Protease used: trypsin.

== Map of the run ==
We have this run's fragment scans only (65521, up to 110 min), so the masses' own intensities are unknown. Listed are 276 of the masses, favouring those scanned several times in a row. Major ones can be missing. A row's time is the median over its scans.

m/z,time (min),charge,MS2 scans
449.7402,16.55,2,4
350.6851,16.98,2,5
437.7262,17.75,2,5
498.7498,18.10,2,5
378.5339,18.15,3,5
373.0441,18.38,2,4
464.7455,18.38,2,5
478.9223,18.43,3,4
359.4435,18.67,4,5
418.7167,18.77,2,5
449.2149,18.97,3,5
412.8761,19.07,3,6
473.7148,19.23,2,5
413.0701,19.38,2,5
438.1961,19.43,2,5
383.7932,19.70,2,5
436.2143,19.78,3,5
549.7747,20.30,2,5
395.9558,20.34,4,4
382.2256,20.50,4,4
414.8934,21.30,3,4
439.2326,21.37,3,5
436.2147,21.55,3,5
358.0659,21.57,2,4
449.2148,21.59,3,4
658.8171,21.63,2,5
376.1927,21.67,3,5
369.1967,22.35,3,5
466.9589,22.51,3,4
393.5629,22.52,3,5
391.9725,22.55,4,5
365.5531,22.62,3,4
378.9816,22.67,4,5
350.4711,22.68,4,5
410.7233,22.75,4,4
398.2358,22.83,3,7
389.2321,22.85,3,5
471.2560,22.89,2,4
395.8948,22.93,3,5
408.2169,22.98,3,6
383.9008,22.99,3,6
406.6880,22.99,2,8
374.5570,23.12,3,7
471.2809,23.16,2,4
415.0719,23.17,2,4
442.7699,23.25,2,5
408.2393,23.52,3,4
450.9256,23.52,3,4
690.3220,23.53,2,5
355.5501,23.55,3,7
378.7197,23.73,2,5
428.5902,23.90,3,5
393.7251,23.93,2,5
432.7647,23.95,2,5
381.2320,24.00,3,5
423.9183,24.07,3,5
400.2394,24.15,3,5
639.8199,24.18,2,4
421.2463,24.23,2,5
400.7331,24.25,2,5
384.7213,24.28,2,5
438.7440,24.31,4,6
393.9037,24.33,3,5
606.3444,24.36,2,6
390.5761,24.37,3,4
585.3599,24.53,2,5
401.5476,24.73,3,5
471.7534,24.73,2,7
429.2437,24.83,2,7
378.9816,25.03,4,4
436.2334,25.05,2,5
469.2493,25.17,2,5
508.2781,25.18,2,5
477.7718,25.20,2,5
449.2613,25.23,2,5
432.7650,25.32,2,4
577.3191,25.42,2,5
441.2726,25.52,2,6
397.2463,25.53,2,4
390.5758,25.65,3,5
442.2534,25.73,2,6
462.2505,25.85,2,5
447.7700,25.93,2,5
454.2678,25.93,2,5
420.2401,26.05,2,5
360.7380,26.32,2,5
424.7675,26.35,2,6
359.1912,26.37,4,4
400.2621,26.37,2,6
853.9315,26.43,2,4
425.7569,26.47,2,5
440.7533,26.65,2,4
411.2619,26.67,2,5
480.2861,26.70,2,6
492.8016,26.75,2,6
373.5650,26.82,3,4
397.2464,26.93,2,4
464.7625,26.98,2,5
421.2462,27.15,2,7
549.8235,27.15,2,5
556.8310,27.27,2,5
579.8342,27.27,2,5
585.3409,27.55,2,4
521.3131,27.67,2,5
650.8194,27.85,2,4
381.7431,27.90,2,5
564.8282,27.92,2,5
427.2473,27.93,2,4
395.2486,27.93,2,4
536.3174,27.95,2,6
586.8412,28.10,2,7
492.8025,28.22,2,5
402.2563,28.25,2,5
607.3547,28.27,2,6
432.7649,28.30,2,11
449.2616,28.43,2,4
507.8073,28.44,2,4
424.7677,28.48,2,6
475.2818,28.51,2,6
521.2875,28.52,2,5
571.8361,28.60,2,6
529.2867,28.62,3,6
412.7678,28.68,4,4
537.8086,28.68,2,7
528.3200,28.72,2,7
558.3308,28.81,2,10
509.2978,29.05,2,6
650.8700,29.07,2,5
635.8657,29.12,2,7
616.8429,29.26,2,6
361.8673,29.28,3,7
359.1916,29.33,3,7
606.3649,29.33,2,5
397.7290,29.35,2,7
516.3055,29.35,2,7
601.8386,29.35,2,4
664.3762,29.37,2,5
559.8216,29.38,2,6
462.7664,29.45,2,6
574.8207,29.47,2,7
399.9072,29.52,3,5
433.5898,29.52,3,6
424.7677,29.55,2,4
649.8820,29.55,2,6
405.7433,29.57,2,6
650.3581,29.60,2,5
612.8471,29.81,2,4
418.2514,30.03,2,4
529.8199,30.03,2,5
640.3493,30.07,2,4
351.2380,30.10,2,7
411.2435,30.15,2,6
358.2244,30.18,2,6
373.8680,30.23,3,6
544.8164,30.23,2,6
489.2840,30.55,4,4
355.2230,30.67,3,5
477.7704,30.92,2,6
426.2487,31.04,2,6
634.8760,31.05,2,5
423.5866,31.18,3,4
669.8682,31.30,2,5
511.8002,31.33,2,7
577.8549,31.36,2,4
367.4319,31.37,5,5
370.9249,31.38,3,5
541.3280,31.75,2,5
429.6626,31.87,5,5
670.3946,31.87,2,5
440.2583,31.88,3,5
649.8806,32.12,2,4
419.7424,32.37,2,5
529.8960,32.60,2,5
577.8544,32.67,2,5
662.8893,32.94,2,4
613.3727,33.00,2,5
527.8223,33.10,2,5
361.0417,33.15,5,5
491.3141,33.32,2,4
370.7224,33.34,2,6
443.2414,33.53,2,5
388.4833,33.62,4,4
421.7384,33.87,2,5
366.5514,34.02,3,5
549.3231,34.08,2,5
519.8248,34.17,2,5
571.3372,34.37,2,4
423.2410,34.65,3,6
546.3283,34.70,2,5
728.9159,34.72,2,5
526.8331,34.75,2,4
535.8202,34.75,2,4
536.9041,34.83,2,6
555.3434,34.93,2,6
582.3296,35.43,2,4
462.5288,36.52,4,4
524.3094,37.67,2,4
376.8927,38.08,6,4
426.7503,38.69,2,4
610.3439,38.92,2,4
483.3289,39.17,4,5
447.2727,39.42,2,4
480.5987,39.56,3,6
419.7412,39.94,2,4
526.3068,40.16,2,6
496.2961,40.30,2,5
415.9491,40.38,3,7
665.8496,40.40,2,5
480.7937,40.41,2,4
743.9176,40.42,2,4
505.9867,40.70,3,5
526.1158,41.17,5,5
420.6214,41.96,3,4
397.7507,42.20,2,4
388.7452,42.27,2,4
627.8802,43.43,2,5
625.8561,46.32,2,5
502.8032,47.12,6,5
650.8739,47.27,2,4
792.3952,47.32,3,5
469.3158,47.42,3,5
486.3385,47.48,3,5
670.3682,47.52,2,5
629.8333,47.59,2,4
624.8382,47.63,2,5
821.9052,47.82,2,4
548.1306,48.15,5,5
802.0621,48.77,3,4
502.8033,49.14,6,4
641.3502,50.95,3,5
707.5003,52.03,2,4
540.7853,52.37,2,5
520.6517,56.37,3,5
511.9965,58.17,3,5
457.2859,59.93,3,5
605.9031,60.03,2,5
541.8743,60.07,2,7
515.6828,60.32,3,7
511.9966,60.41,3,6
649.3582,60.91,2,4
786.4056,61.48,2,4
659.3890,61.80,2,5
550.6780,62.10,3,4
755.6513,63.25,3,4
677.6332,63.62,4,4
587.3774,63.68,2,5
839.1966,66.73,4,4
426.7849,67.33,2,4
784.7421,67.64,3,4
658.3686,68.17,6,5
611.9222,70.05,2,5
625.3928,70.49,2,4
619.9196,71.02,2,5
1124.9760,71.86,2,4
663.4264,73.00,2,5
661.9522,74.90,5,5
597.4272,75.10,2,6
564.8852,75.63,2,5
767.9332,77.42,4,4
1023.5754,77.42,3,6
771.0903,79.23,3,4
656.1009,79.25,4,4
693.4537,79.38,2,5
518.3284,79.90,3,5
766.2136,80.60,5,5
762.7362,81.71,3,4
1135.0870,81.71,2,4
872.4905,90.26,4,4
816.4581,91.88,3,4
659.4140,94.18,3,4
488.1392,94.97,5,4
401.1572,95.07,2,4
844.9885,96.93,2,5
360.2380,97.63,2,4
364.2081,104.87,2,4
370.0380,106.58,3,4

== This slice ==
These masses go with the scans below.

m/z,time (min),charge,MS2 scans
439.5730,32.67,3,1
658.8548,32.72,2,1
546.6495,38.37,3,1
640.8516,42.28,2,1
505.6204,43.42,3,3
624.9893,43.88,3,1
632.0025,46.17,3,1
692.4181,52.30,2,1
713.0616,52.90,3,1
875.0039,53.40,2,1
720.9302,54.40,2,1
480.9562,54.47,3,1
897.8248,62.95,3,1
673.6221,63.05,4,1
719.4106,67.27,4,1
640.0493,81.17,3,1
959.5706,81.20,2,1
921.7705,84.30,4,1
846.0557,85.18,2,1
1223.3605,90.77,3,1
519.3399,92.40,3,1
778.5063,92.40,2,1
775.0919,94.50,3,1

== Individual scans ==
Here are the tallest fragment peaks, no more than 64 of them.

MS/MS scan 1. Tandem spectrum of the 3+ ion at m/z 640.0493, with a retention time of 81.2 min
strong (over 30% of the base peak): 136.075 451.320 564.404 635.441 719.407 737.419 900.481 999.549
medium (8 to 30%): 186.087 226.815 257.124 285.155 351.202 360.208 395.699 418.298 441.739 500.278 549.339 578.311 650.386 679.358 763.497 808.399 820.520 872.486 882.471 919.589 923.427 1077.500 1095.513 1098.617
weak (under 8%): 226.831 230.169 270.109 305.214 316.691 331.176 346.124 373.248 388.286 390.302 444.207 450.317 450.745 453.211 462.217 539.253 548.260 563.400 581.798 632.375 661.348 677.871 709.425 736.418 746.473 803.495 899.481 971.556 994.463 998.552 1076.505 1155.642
Assigned peaks: b5 900.481, y1 451.320, y2 564.404, b4 737.419, b6 999.549, b4-H2O 719.407, y3 635.441, imm(Y) 136.075, y5 820.520, b5-H2O 882.471, b1 418.298, b3 650.386, a5 872.486, b2 549.339, b7 1098.617, GQ internal 186.087, GQA internal 257.124, y6 919.589, y4 763.497, VGQ internal 285.155, y4-NH3 746.473, b8 1155.642, cleaved tag 305.214, a6 971.556, y5-NH3 803.495, a1 390.302, b3-H2O 632.375, a4 709.425
What it could be:
#1 [TMTpro]-IMTSYVVGQALK[TMTpro] (0.99)

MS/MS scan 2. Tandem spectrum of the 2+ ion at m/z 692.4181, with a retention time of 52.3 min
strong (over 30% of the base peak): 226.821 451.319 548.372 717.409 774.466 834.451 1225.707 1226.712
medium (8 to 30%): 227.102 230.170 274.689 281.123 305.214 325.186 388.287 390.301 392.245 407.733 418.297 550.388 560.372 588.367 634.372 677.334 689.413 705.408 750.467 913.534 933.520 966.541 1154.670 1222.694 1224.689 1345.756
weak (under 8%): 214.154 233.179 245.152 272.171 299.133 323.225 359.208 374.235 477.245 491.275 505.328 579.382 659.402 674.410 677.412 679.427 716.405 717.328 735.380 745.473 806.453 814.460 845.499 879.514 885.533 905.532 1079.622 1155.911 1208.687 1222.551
Assigned peaks: y1 451.319, b5 834.451, b1 418.297, cleaved tag 305.214, y6 966.541, b6 933.520, y2 550.388, a1 390.301, b3 634.372, b4 705.408, y4 750.467, y3 679.427, a4 677.412, y5 879.514, b2 505.328, a5 806.453
What it could be:
#1 [TMTpro]-ISEAEVK[TMTpro] (0.99)

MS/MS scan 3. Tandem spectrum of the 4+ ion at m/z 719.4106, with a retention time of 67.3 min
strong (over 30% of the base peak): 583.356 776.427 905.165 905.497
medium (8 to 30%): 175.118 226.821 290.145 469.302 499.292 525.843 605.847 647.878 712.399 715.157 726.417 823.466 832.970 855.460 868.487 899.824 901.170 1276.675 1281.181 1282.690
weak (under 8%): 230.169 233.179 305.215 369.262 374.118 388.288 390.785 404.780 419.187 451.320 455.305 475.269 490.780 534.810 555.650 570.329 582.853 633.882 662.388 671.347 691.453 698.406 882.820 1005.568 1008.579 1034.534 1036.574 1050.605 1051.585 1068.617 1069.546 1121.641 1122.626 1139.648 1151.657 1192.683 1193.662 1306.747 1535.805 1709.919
Assigned peaks: b8++ 776.427, b5++ 583.356, b7++ 712.399, b6++ 647.878, y1 175.118, y8++ 499.292, b3++ 469.302, y15++ 855.460, y2 290.145, b4++ 525.843, y11++ 605.847, b9++ 832.970, b10++ 868.487, y13++ 726.417, parent-NH3++++ 715.157, y19++ 1069.546, y9++ 534.810, y12++ 662.388, y10-NH3 1122.626, b1++ 369.262, y11-NH3 1193.662, y10 1139.648, y9-NH3 1051.585, y10++ 570.329, y8-NH3++ 490.780, b2++ 404.780, cleaved tag 305.215, y3 419.187, y9 1068.617, y12-NH3 1306.747, y10-H2O 1121.641, y9-H2O 1050.605, y5-NH3 671.347, DEE internal 374.118, y11-H2O 1192.683, y15 1709.919
What it could be:
#1 [TMTpro]-K[TMTpro]AEIDEEQLAAAPVIIREDR (0.99)

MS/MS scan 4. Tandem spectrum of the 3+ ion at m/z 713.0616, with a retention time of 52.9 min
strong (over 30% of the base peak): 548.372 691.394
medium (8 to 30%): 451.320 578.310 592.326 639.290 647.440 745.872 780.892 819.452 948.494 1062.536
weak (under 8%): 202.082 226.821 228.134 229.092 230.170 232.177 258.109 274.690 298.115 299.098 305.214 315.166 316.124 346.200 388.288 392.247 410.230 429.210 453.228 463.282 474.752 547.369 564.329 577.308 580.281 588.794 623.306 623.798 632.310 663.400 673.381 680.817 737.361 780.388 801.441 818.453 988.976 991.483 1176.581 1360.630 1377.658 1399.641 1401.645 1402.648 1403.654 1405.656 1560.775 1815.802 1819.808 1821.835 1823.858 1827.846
Assigned peaks: y2 548.372, b4 691.394, b5 819.452, b3 592.326, b6 948.494, y1 451.320, y3 647.440, b7 1062.536, y2++ 274.690, a4 663.400, cleaved tag 305.214, b2 463.282, b10 1377.658, VQ internal 228.134, b8 1176.581, b4-H2O 673.381, NS internal 202.082, SNL internal 315.166, QE internal 258.109, NNS internal 316.124, b5-H2O 801.441, NSNL internal 429.210, a3 564.329, NNS-H2O internal 298.115, b10-NH3 1360.630, NN internal 229.092
What it could be:
#1 [TMTpro]-GTEVQENNSNLVPK[TMTpro] (0.99)

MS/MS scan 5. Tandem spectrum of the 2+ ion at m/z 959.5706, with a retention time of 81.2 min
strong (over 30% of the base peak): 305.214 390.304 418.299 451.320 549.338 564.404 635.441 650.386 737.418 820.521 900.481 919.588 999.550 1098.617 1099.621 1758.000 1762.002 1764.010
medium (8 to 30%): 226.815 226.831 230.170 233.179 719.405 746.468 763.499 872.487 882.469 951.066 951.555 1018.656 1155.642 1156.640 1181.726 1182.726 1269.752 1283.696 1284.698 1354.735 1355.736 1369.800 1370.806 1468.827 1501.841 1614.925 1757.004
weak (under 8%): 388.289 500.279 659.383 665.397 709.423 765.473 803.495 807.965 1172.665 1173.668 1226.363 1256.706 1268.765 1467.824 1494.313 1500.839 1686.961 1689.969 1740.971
Same neutral mass as scan 1, at another charge and at about the same time. Shared peaks include that scan's b7, b8, y1, y2, y3, y4, y5 and y6.
Assigned peaks: b1 418.299, y1 451.320, y5 820.521, b6 999.550, b7 13C 1099.621, b5 900.481, y3 635.441, y2 564.404, b7 1098.617, y6 919.588, b2 549.338, cleaved tag 305.214, a1 390.304, b3 650.386, b4 737.418, b9 13C 1284.698, y7 1018.656, b5-H2O 882.469, a5 872.487, b9 1283.696, b8 13C 1156.640, y10 13C 1370.806, b4-H2O 719.405, b10 1354.735, y4 763.499, b8 1155.642, y8 13C 1182.726, y8 1181.726, y4-NH3 746.468, y10 1369.800, y11 1500.839, b11 1467.824, a4 709.423, y5-NH3 803.495
What it could be:
#1 [TMTpro]-IMTSYVVGQALK[TMTpro] (0.99)

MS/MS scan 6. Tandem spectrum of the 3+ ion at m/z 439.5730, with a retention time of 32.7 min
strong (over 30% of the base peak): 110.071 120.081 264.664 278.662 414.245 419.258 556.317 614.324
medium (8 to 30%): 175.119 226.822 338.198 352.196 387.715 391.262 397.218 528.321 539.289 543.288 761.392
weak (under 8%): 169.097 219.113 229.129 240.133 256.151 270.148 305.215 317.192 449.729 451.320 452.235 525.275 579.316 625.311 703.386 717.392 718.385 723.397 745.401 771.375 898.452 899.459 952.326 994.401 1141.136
Assigned peaks: b1 419.258, y4 414.245, y6 614.324, b2 556.317, imm(F) 120.081, imm(H) 110.071, b2++ 278.662, a2 528.321, y4-NH3 397.218, y7 761.392, y1 175.119, y5 543.288, b2-NH3 539.289, a1 391.262, b3++ 352.196, b4++ 387.715, b2-NH3++ 270.148, PA internal 169.097, y2-NH3 229.129, y5-H2O 525.275, y3 317.192, PAA internal 240.133, FA internal 219.113, cleaved tag 305.215, b5++ 452.235, y8 898.452, y8++ 449.729, b3 703.386
What it could be:
#1 [TMTpro]-NHFAEPAAR (0.99)

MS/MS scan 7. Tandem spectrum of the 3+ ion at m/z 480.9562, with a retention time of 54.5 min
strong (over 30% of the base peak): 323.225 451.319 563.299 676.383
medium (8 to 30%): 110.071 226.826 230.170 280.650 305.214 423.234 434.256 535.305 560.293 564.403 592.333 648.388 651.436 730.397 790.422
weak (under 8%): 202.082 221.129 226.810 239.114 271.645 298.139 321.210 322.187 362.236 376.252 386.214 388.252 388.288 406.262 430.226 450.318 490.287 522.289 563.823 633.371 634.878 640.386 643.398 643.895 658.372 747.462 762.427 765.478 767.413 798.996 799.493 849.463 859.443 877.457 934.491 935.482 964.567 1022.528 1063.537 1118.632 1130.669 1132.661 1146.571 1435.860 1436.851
Assigned peaks: y1 451.319, b2 563.299, b3 676.383, b1 434.256, y2 564.403, a2 535.305, cleaved tag 305.214, b4 790.422, y3 651.436, a3 648.388, b5-H2O 859.443, b5 877.457, a1 406.262, b3-H2O 658.372, a4 762.427, y4 765.478, a5 849.463, NS internal 202.082, y4-H2O 747.462
What it could be:
#1 [TMTpro]-EEINSLK[TMTpro] (0.95)

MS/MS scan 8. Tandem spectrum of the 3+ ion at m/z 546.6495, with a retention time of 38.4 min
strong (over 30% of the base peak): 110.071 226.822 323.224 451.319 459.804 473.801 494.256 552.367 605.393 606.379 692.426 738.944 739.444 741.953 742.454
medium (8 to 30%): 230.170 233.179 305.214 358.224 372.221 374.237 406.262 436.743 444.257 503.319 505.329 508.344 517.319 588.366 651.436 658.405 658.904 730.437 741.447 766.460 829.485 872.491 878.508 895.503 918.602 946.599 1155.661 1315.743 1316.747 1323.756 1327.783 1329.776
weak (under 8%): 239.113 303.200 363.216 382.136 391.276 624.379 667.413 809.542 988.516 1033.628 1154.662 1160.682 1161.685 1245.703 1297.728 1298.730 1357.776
Assigned peaks: b3 606.379, b6++ 494.256, imm(H) 110.071, y2 552.367, y1 451.319, b2 505.329, y4 766.460, b3-H2O 588.366, b5++ 436.743, b4++ 372.221, b1 406.262, y3 651.436, cleaved tag 305.214, y5 895.503, b4-H2O++ 363.216, HED internal 382.136
What it could be:
#1 [TMTpro]-TVTHEDVTK[TMTpro] (0.99)

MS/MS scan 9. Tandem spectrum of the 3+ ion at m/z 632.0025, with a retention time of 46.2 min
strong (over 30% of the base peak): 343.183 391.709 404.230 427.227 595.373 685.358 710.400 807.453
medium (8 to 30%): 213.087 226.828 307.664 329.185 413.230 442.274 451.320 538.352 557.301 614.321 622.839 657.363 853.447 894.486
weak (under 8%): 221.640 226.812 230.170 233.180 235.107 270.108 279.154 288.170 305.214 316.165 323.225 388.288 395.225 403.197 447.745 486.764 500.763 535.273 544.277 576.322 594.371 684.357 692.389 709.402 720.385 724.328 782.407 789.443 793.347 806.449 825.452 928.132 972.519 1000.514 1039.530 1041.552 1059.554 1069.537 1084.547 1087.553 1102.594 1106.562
Assigned peaks: b4 685.358, b4++ 343.183, y5 807.453, y3 595.373, b6++ 427.227, y4 710.400, y5++ 404.230, b5++ 391.709, b3++ 307.664, a4 657.363, y1 451.320, b6 853.447, b3 614.321, y2 538.352, y6 894.486, b2 557.301, b1 442.274, PD internal 213.087, cleaved tag 305.214, b8 1087.553, b7 1000.514, y6++ 447.745, a6 825.452, y5-H2O++ 395.225, b8-H2O 1069.537, PAF internal 316.165, a7 972.519, b8-H2O++ 535.273, PAFS internal 403.197, b2++ 279.154, y7 1041.552, y4-H2O 692.389, y5-H2O 789.443, FS internal 235.107, b5 782.407, PDG internal 270.108, a8 1059.554, b7++ 500.763, b8++ 544.277, b1++ 221.640
What it could be:
#1 [TMTpro]-HN[Deamidated]GAPAFSPDGSK[TMTpro] (0.99)

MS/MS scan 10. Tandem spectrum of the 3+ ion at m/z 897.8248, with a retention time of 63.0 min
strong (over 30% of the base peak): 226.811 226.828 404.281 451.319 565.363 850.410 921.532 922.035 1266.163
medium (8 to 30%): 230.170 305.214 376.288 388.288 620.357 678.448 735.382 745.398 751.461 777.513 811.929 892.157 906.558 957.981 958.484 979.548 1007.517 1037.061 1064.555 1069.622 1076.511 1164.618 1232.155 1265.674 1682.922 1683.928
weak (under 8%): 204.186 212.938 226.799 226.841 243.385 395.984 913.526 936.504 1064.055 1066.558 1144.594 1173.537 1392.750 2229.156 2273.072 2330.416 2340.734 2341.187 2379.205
Assigned peaks: b5 850.410, y10++ 13C 922.035, y10++ 921.532, y2 565.363, b1 404.281, y1 451.319, y3 678.448, b4 735.382, y4 777.513, cleaved tag 305.214, b11++ 13C 958.484, b3 620.357, b9++ 811.929, b11++ 957.981, y6 1069.622, b12++ 1007.517, a1 376.288, y5 906.558, b13++ 13C 1064.555, b7 1076.511, y7++ 751.461, parent-NH3+++ 892.157, PENK[TMTpro]Y internal 936.504, y14++ 1144.594, b13++ 1064.055
What it could be:
#1 [TMTpro]-VTDDDPENK[TMTpro]YEVLNK[TMTpro] (0.99)

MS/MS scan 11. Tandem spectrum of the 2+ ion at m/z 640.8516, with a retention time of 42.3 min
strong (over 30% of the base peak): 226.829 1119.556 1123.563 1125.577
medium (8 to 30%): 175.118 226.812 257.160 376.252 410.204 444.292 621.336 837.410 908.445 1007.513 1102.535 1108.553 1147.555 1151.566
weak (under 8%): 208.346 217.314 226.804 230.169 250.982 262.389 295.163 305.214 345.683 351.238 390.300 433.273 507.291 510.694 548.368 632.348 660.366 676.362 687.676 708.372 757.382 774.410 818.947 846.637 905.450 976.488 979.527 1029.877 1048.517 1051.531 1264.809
Assigned peaks: y4 444.292, y1 175.118, b6 908.445, b7 1007.513, b5 837.410, y2-NH3 257.160, b3 621.336, b1 376.252, y8 905.450, y7 774.410, y6 660.366, cleaved tag 305.214, y7-NH3 757.382, b4 708.372, b2 507.291
What it could be:
#1 [TMTpro]-AMNSEAVVR (0.99)

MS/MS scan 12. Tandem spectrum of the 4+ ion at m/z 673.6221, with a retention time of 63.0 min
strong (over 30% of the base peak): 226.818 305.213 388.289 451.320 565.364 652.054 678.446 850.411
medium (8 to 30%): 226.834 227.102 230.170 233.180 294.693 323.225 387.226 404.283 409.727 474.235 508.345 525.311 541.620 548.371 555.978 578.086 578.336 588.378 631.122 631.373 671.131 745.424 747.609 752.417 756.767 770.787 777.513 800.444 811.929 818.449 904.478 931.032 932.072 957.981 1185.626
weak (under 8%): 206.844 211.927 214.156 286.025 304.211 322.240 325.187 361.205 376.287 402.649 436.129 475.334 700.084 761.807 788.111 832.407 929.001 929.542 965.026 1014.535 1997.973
Same neutral mass as scan 10, at another charge and at about the same time. Shared peaks include that scan's b1, b5, b9++, b11++, y1, y2, y3 and y4.
Assigned peaks: b5 850.411, y1 451.320, cleaved tag 305.213, y2 565.364, y3 678.446, b9++ 811.929, b11++ 957.981, b1 404.283, y4 777.513, b5-H2O 832.407, a1 376.287
What it could be:
#1 [TMTpro]-VTDDDPENK[TMTpro]YEVLNK[TMTpro] (0.99)

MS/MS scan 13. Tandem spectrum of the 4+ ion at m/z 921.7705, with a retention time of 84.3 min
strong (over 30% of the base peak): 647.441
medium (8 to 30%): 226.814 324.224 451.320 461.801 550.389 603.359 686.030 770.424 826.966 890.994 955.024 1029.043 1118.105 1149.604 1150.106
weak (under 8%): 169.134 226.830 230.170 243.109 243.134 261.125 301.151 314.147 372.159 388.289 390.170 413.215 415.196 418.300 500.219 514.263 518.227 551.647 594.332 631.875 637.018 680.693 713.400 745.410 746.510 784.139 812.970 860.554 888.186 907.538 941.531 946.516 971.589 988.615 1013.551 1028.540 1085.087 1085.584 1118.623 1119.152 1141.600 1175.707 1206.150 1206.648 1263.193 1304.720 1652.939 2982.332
Assigned peaks: y3 647.441, y1 451.320, b15++ 13C 1150.106, b10++ 826.966, b11++ 890.994, b9++ 770.424, b3++ 461.801, b12++ 955.024, b15++ 1149.604, b13++ 13C 1029.043, b6++ 603.359, y2 550.389, y3++ 324.224, b16++ 13C 1206.648, b13++ 1028.540, y4 746.510, b14++ 13C 1085.584, b8++ 713.400, y5 860.554, b14++ 1085.087, y6-NH3 971.589, b7++ 631.875, M[Oxidation]LE internal 390.170, LE internal 243.134, b16++ 1206.150, QM[Oxidation]LE internal 518.227, QN internal 243.109, b10 1652.939, AQNV internal 413.215, y6 988.615, AQN internal 314.147, TAQN internal 415.196, M[Oxidation]LE-H2O internal 372.159, b12-NH3++ 946.516, TAQ internal 301.151, M[Oxidation]L internal 261.125
What it could be:
#1 [TMTpro]-GQK[TMTpro]PGEGYNIQQM[Oxidation]LEILTAQNVPVK[TMTpro] (0.99)

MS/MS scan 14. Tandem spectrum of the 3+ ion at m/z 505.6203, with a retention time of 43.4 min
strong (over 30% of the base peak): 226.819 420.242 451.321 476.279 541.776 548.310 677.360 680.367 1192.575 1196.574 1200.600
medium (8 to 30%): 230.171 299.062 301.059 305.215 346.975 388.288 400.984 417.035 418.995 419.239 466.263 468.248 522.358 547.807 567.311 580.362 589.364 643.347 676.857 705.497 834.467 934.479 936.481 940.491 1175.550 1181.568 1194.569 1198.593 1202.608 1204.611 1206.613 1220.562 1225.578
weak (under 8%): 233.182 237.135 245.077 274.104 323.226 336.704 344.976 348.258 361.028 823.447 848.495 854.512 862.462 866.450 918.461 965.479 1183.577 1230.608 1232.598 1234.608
Assigned peaks: no assignments
What it could be: none found

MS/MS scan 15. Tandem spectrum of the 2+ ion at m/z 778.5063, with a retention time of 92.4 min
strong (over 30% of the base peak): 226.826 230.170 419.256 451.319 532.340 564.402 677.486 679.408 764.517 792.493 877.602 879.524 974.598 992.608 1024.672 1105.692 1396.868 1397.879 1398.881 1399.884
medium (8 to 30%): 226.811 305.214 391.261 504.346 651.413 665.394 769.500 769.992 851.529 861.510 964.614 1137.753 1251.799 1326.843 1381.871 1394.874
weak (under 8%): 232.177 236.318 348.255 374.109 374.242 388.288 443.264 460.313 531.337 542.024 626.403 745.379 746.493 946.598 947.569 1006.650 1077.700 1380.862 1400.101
Assigned peaks: b3 679.408, y1 451.319, b4 792.493, b1 419.256, y4 764.517, b2 532.340, y2 564.402, b5 879.524, y5 877.602, b7 1105.692, b6 992.608, b6-H2O 974.598, y6 1024.672, y3 677.486, b5-H2O 861.510, a3 651.413, parent-NH3++ 769.992, a2 504.346, y7 1137.753, cleaved tag 305.214, a6 964.614, a1 391.261, parent-H2O++ 769.500, a5 851.529, a7 1077.700, LFL internal 374.242
What it could be:
#1 [TMTpro]-NLFLSLLK[TMTpro] (0.99)

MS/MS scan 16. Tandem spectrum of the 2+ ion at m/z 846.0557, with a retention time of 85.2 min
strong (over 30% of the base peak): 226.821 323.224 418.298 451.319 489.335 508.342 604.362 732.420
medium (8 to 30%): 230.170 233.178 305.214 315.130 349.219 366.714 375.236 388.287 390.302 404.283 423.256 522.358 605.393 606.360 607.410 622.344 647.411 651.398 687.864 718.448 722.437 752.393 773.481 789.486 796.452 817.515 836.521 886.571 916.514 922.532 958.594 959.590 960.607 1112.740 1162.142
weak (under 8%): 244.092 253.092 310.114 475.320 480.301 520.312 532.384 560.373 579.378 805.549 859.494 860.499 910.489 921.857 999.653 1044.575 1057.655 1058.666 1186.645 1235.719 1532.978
Assigned peaks: y1 451.319, cleaved tag 305.214, b5 773.481, b1 404.283, b8 1112.740, b6 886.571, y4 805.549, y2 579.378, b2 475.320, b7 999.653
What it could be:
#1 [TMTpro]-VALGQILLQK[TMTpro] (0.90)

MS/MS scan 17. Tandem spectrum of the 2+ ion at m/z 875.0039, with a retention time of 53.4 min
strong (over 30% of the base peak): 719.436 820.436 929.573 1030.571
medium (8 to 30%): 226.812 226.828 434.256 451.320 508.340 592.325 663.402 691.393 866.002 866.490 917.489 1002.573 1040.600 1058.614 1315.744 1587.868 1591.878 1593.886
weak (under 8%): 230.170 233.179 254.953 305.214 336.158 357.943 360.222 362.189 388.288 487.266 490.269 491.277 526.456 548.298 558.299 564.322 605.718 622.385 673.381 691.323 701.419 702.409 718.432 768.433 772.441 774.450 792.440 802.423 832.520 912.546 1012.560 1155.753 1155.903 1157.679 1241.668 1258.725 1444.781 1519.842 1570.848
Assigned peaks: y4 719.436, b5 820.436, y6 929.573, b7 1030.571, b4 691.393, b3 592.325, b1 434.256, y2 508.340, b6 917.489, parent-NH3++ 866.490, y1 451.320, y7 1058.614, parent-H2O++ 866.002, a7 1002.573, y10 1315.744, y7-H2O 1040.600, a4 663.402, b2 491.277, b9 1241.668, cleaved tag 305.214, a5 792.440, y5 832.520, y4-NH3 702.409, y6-NH3 912.546, b4-H2O 673.381, y8 1157.679, y3 622.385, b7-H2O 1012.560, b5-H2O 802.423, y9 1258.725
What it could be:
#1 [TMTpro]-EGTVEPLPNGK[TMTpro] (0.99)

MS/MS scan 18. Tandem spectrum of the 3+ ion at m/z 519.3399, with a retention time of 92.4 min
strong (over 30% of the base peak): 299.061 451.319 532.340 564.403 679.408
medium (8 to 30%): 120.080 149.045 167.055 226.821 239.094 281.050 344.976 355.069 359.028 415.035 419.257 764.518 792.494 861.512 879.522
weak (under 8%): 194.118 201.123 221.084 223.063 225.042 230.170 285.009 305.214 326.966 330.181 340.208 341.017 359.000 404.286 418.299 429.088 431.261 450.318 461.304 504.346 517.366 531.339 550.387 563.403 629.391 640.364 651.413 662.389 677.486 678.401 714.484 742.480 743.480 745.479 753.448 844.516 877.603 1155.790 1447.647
The same neutral mass as scan 15, at another charge and at about the same time. The peaks in common include that scan's b3, b4, b5, y1, y2, y3, y4 and y5.
Assigned peaks: b2 532.340, y1 451.319, b3 679.408, y2 564.403, imm(F) 120.080, b5-H2O 861.512, b1 419.257, y4 764.518, b4 792.494, b5 879.522, a2 504.346, a3 651.413, y3 677.486, cleaved tag 305.214, LS internal 201.123, y5 877.603
What it could be:
#1 [TMTpro]-NLFLSLLK[TMTpro] (0.99)

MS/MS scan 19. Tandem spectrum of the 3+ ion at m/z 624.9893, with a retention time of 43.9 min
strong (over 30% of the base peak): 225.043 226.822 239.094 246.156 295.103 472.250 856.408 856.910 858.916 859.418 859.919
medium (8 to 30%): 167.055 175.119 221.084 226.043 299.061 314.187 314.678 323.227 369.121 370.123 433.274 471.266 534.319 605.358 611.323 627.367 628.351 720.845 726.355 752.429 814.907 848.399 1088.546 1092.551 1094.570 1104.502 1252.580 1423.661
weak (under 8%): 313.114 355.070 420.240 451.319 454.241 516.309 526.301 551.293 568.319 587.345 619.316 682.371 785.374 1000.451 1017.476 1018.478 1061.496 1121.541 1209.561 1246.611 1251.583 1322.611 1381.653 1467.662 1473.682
Assigned peaks: y2 246.156, y4 472.250, b3 605.358, y1 175.119, y5++ 314.678, y5 628.351, b2 534.319, y9-NH3 1104.502, b4 752.429, y5-NH3 611.323, b1 433.274, y12-NH3 1423.661, y10-NH3 13C 1252.580, y6-NH3 726.355, y12++ 720.845, y10-NH3 1251.583, parent-NH3+++ 619.316, b3-H2O 587.345, y8-NH3 13C 1018.478, y8-NH3 1017.476, y11-NH3 1322.611, b2-H2O 516.309, y9 1121.541, y4-H2O 454.241
What it could be:
#1 [TMTpro]-QTAFSQYDRPQ[Deamidated]AR (0.95)

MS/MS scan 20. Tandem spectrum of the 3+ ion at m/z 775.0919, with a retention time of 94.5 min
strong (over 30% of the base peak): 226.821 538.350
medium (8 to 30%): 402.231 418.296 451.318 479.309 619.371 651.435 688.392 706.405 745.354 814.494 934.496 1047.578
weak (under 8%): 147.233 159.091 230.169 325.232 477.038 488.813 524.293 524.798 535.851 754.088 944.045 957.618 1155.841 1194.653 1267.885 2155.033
Assigned peaks: y2 538.350, y1 451.318, b5 706.405, y3 651.435, b7 934.496, b5-H2O 688.392, b8 1047.578, b4 619.371, y4 814.494, imm(W) 159.091, b9 1194.653
What it could be:
#1 [TMTpro]-GTGVSPMLFWEYLSK[TMTpro] (0.99)

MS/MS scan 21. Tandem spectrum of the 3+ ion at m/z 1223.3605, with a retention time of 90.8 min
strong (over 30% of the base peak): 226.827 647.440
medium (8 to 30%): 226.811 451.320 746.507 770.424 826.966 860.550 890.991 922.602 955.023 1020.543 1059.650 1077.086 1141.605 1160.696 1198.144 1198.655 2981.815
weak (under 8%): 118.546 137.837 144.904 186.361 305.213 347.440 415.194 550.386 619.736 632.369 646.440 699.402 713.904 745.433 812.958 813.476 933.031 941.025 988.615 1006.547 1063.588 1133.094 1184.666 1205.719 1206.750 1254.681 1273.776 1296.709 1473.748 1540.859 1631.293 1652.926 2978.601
Compared with scan 13, this peptide measures about 15.99 Da lighter. Shared peaks include that scan's b11++, b12++, y1, y2, y3, y4, y5 and y6. Shifted by that mass, divided by the ion's charge: scan 13's b13++ to 1020.543, b14++ to 1077.086, b15++ to 1141.605, b16++ to 1198.144.
Assigned peaks: y3 647.440, b15++ 1141.605, b12++ 955.023, b14++ 1077.086, b10++ 826.966, y1 451.320, b16++ 13C 1198.655, b13++ 1020.543, b3 922.602, b11++ 890.991, b9++ 770.424, y5 860.550, y7 1059.650, y4 746.507, b16++ 1198.144, y8 1160.696, b15-NH3++ 1133.094, y20++ 1296.709, b17++ 1254.681, y9 1273.776, b6 1205.719, y6 988.615, b10 1652.926, cleaved tag 305.213, y2 550.386, TAQN internal 415.194
What it could be:
#1 [TMTpro]-GQK[TMTpro]PGEGYNIQQMLEILTAQNVPVK[TMTpro] (0.99)

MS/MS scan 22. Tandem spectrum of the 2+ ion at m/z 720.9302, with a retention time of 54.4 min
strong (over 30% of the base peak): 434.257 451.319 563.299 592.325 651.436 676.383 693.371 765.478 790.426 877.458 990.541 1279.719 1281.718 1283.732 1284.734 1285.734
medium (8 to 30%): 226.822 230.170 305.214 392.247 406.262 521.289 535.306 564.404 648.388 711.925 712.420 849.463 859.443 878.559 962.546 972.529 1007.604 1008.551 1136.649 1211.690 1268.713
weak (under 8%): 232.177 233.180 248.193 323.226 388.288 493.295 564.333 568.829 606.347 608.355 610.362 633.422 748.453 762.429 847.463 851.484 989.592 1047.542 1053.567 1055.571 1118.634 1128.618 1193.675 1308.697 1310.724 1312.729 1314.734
Same neutral mass as scan 7, in a different charge state and at about the same time. Recurring here: scan 7's b2, b3, b4, b5, y1, y2, y3 and y4.
Assigned peaks: y1 451.319, b2 563.299, y4 765.478, b5 877.458, b4 790.426, b3 676.383, b1 434.257, y3 651.436, b6 990.541, y6 1007.604, y2 564.404, y5 878.559, parent-NH3++ 712.420, b6-H2O 972.529, cleaved tag 305.214, a6 962.546, parent-H2O++ 711.925, b5-H2O 859.443, a3 648.388, a1 406.262, a5 849.463, a2 535.306, y4-NH3 748.453, a4 762.429, y6-H2O 989.592, y3-H2O 633.422
What it could be:
#1 [TMTpro]-EEINSLK[TMTpro] (0.95)

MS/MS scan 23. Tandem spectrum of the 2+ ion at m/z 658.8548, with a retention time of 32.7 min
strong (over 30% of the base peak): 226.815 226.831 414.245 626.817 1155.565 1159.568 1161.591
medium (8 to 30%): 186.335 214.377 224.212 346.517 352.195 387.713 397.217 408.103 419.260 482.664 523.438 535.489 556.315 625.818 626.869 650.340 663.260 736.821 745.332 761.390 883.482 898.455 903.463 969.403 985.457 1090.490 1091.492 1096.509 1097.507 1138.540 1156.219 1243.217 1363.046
The same neutral mass as scan 6, at another charge and at about the same time. The peaks in common include scan 6's b1, b2, b4++, y4, y7 and y8.
Assigned peaks: y4 414.245, b5 903.463, y7 761.390, b1 419.260, y8 898.455, y4-NH3 397.217, b2 556.315, parent-NH3++ 650.340, b4++ 387.713
What it could be:
#1 [TMTpro]-NHFAEPAAR (0.95)

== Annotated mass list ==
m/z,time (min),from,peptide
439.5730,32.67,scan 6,[TMTpro]-NHFAEPAAR
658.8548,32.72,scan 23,[TMTpro]-NHFAEPAAR
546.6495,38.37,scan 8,[TMTpro]-TVTHEDVTK[TMTpro]
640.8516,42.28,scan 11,[TMTpro]-AMNSEAVVR
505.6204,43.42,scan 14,unknown
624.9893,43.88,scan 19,[TMTpro]-QTAFSQYDRPQ[Deamidated]AR
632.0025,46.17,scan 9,[TMTpro]-HN[Deamidated]GAPAFSPDGSK[TMTpro]
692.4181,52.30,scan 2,[TMTpro]-ISEAEVK[TMTpro]
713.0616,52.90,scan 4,[TMTpro]-GTEVQENNSNLVPK[TMTpro]
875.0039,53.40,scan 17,[TMTpro]-EGTVEPLPNGK[TMTpro]
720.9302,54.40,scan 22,[TMTpro]-EEINSLK[TMTpro]
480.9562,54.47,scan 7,[TMTpro]-EEINSLK[TMTpro]
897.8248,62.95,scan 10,[TMTpro]-VTDDDPENK[TMTpro]YEVLNK[TMTpro]
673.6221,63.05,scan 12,[TMTpro]-VTDDDPENK[TMTpro]YEVLNK[TMTpro]
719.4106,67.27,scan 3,[TMTpro]-K[TMTpro]AEIDEEQLAAAPVIIREDR
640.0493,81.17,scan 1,[TMTpro]-IMTSYVVGQALK[TMTpro]
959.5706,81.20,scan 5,[TMTpro]-IMTSYVVGQALK[TMTpro]
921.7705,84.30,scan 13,[TMTpro]-GQK[TMTpro]PGEGYNIQQM[Oxidation]LEILTAQNVPVK[TMTpro]
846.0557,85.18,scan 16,[TMTpro]-VALGQILLQK[TMTpro]
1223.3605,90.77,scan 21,[TMTpro]-GQK[TMTpro]PGEGYNIQQMLEILTAQNVPVK[TMTpro]
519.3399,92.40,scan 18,[TMTpro]-NLFLSLLK[TMTpro]
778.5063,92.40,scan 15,[TMTpro]-NLFLSLLK[TMTpro]
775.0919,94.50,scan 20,[TMTpro]-GTGVSPMLFWEYLSK[TMTpro]